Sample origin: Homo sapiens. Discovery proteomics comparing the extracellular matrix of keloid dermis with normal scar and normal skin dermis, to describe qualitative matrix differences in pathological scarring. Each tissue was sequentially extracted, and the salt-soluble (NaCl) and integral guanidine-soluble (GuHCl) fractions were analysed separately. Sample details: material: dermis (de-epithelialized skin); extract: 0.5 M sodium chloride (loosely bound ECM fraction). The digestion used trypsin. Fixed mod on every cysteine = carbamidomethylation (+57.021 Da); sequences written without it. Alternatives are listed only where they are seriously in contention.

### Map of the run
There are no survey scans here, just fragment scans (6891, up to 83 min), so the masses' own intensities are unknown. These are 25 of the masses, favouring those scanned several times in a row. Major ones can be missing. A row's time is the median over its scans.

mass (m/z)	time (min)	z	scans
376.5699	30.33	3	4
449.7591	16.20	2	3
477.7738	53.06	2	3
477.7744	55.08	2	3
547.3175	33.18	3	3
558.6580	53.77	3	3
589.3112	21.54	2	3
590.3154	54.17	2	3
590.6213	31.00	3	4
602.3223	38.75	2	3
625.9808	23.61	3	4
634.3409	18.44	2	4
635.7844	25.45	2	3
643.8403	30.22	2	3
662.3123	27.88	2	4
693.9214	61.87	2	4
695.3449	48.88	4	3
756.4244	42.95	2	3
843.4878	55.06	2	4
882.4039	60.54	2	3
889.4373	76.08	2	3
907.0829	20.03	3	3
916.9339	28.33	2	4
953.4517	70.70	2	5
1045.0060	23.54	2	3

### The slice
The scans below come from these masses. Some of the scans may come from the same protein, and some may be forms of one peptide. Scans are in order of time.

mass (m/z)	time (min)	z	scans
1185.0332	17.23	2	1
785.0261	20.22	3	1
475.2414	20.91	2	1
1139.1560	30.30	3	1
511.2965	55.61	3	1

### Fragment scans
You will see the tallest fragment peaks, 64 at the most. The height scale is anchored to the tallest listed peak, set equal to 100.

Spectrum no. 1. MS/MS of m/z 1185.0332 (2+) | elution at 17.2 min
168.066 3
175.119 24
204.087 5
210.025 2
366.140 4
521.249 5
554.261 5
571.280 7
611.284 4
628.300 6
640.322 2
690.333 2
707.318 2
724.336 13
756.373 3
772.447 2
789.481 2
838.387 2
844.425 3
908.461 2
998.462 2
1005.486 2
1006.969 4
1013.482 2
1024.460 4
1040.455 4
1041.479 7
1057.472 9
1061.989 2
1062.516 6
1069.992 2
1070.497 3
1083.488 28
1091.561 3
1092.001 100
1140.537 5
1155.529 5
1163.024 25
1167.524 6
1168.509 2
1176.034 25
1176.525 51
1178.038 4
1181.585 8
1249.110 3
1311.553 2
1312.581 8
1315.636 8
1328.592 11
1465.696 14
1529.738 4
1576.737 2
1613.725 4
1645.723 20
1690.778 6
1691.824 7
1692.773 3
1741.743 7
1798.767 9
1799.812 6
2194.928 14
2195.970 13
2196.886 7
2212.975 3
Marked peaks: {"y1": 175.12, "y5": 571.28, "y6": 628.30, "y7": 756.37, "y10": 1057.47, "y13": 1328.59, "y16": 1645.72, "y20^2": 1006.97, "y22^2": 1092.00, "b8": 724.34, "b11": 1041.48, "b14": 1312.58, "b17": 1613.73, "b18": 1741.74, "b19": 1798.77, "b23": 2194.93, "y5-NH3": 554.26, "y6-NH3": 611.28, "y10-NH3": 1040.46, "y13-NH3": 1311.55, "y20-NH3^2": 998.46, "y22-NH3^2": 1083.49, "b8-NH3": 707.32, "b11-NH3": 1024.46, "a11": 1013.48, "precursor-H2O^2": 1176.03, "precursor-NH3^2": 1176.53}
Candidates:
#1 GEP(ox)GPGGRP(ox)GFP(ox)GTP(ox)GMQGPP(ox)GER (confidence 30%)
Source protein: Collagen alpha-1(XII) chain (COL12A1, Q99715), if the peptide is right

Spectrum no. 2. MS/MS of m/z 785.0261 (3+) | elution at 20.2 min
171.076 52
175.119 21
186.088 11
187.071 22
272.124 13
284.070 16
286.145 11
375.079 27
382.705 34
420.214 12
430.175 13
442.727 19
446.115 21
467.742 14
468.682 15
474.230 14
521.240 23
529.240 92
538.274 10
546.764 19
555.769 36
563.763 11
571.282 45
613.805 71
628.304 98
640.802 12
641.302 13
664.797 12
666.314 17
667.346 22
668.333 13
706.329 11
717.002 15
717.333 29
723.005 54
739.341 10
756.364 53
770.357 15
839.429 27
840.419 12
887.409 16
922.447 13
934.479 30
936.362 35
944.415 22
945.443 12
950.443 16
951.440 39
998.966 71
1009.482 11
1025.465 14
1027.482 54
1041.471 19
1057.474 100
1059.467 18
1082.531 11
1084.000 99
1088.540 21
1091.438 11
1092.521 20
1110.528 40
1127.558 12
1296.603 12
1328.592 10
Marked peaks: {"y1": 175.12, "y4": 474.23, "y5": 571.28, "y5^2": 286.15, "y6": 628.30, "y7": 756.36, "y8": 887.41, "y9": 944.42, "y10": 1057.47, "y10^2": 529.24, "y13": 1328.59, "y13^2": 664.80, "y19^2": 950.44, "y20^2": 998.97, "y21^2": 1027.48, "y22^2": 1084.00, "y22^3": 723.01, "b2": 187.07, "b14": 1296.60, "y7-NH3": 739.34, "b8-H2O": 706.33, "a3": 272.12, "internal-P(ox)G": 171.08, "internal-QG": 186.09, "internal-P(ox)GMQ": 430.18, "internal-P(ox)GPGGR": 538.27}
Candidates:
#1 GEP(ox)GPGGRPGFP(ox)GTP(ox)GMQGPP(ox)GER (confidence 50%)
#2 GEP(ox)GPGGRP(ox)GFPGTP(ox)GMQGPP(ox)GER (confidence 25%)
Source protein: Collagen alpha-1(XII) chain (COL12A1, Q99715), if the peptide is right

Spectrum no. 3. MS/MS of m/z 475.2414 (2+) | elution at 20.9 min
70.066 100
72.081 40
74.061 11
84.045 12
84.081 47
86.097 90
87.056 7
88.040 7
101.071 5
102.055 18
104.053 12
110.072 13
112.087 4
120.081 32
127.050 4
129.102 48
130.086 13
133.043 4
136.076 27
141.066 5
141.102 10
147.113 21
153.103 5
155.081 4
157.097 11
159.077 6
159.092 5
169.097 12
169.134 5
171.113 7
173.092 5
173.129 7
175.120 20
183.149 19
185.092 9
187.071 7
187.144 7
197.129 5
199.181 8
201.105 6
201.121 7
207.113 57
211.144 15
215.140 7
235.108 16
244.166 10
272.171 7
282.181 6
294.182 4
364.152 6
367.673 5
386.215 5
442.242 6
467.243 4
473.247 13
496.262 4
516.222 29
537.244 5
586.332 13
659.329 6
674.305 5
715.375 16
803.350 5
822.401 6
Marked peaks: {"y1": 175.12, "y3": 386.22, "y4": 473.25, "y5": 586.33, "y6": 715.38, "b2": 235.11, "b3": 364.15, "a2": 207.11, "imm P": 70.07, "imm E-H2O": 84.05, "imm L/I": 86.10, "imm N": 87.06, "imm E": 102.06, "imm R-NH3": 112.09, "imm F": 120.08}
Candidates:
#1 SFEISPNR (confidence 99%)
Source protein: Collagen alpha-1(XII) chain (COL12A1, Q99715)

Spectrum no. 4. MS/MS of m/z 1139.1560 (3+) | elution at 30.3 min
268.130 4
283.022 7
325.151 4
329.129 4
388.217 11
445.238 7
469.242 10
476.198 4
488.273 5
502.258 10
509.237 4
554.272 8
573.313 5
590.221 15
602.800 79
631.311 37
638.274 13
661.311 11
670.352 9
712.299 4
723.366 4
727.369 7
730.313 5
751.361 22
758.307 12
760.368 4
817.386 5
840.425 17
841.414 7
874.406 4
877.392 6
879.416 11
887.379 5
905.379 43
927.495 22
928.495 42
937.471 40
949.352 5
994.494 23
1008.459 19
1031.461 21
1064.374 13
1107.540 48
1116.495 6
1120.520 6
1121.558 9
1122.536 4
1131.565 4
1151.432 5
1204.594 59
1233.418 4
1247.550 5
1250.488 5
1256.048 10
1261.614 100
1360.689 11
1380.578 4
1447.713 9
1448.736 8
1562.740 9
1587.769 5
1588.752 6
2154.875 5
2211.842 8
Marked peaks: {"y4": 388.22, "y5": 445.24, "y6": 502.26, "y8": 670.35, "y9": 727.37, "y10": 840.43, "y11": 937.47, "y11^2": 469.24, "y12": 994.49, "y13": 1107.54, "y13^2": 554.27, "y14": 1204.59, "y14^2": 602.80, "y15": 1261.61, "y15^2": 631.31, "y16": 1360.69, "y17": 1447.71, "y18": 1562.74, "y26^2": 1256.05, "b5": 590.22, "b7": 758.31, "b8": 905.38, "b20": 2211.84, "b8-H2O": 887.38, "a7": 730.31, "internal-GPP(ox)": 268.13, "internal-GPP(ox)G": 325.15, "internal-CPA": 329.13, "internal-CPAF": 476.20}
Candidates:
#1 DEGKCPAFPNSCTCTQDSVGPP(ox)GPP(ox)GPAGGP(ox)GAK (confidence 75%)
Source protein: Collagen alpha-1(XII) chain (COL12A1, Q99715), if the peptide is right

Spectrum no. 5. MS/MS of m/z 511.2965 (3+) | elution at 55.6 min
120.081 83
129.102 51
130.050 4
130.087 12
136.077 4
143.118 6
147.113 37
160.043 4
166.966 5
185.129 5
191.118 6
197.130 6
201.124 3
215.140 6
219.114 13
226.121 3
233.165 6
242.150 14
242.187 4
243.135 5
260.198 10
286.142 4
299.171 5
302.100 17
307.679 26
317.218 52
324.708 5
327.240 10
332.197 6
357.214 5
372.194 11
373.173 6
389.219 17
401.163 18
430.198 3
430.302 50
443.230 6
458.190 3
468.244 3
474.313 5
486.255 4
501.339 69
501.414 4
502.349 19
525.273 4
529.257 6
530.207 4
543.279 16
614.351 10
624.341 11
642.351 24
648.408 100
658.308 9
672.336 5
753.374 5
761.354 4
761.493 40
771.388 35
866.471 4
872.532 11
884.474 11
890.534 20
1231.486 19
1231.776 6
Marked peaks: {"y1": 147.11, "y2": 260.20, "y3": 317.22, "y4": 430.30, "y5": 501.34, "y6": 648.41, "y6^2": 324.71, "y7": 761.49, "y8": 890.53, "b2": 242.19, "b3": 357.21, "b4": 486.26, "b5": 543.28, "b6": 642.35, "b7": 771.39, "b8": 884.47, "y1-H2O": 129.10, "y1-NH3": 130.09, "y8-H2O": 872.53, "b4-H2O": 468.24, "b5-H2O": 525.27, "b6-H2O": 624.34, "b7-H2O": 753.37, "b8-H2O": 866.47, "a6": 614.35, "internal-AI": 185.13, "internal-FA-CO": 191.12, "internal-EL-CO": 215.14, "internal-FA": 219.11, "internal-AIG": 242.15, "internal-EL": 243.14, "internal-EGV": 286.14, "internal-DEG": 302.10, "internal-LFA": 332.20, "internal-KDE": 373.17, "internal-FAIG": 389.22, "imm F": 120.08}
Candidates:
#1 LKDEGVELFAIGIK (confidence 99%)
Source protein: Collagen alpha-1(XII) chain (COL12A1, Q99715)

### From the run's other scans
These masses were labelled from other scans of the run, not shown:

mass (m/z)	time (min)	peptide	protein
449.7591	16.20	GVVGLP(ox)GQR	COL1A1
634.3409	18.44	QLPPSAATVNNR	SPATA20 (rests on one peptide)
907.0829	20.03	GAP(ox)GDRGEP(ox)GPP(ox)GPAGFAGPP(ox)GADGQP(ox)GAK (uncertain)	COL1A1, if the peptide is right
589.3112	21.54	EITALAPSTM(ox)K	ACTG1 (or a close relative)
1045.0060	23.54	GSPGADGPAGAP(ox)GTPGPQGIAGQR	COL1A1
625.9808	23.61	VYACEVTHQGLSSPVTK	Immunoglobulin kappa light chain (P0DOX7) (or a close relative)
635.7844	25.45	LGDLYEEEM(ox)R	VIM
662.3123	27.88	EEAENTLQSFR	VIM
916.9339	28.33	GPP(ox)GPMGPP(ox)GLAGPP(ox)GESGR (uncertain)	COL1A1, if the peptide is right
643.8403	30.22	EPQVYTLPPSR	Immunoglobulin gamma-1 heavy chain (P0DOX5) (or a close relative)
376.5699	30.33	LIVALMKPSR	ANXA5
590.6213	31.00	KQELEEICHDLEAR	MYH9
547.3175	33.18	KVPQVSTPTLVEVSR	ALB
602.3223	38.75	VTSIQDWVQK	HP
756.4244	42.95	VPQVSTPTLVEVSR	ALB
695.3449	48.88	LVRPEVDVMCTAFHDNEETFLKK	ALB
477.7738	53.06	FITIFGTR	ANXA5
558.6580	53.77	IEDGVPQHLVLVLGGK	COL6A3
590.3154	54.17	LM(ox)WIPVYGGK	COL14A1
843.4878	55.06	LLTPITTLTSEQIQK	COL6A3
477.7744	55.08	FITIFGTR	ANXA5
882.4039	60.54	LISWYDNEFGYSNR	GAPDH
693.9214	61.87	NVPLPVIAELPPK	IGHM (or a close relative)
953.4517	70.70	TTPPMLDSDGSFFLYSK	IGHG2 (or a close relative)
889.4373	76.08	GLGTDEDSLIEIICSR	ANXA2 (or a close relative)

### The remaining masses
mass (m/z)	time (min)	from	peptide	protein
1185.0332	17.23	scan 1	GEP(ox)GPGGRP(ox)GFP(ox)GTP(ox)GMQGPP(ox)GER (only a guess)	COL12A1, if the peptide is right
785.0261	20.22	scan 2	GEP(ox)GPGGRPGFP(ox)GTP(ox)GMQGPP(ox)GER (only a guess)	COL12A1, if the peptide is right
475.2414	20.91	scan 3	SFEISPNR	COL12A1
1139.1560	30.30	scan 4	DEGKCPAFPNSCTCTQDSVGPP(ox)GPP(ox)GPAGGP(ox)GAK (uncertain)	COL12A1, if the peptide is right
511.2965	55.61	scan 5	LKDEGVELFAIGIK	COL12A1

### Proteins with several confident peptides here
- Scans 3 and 5: 2 peptides of Collagen alpha-1(XII) chain (COL12A1, Q99715). These scans cover residues 469-476 and 1323-1336 of its 3063 residues. Scans 1, 2 and 4 may belong here too.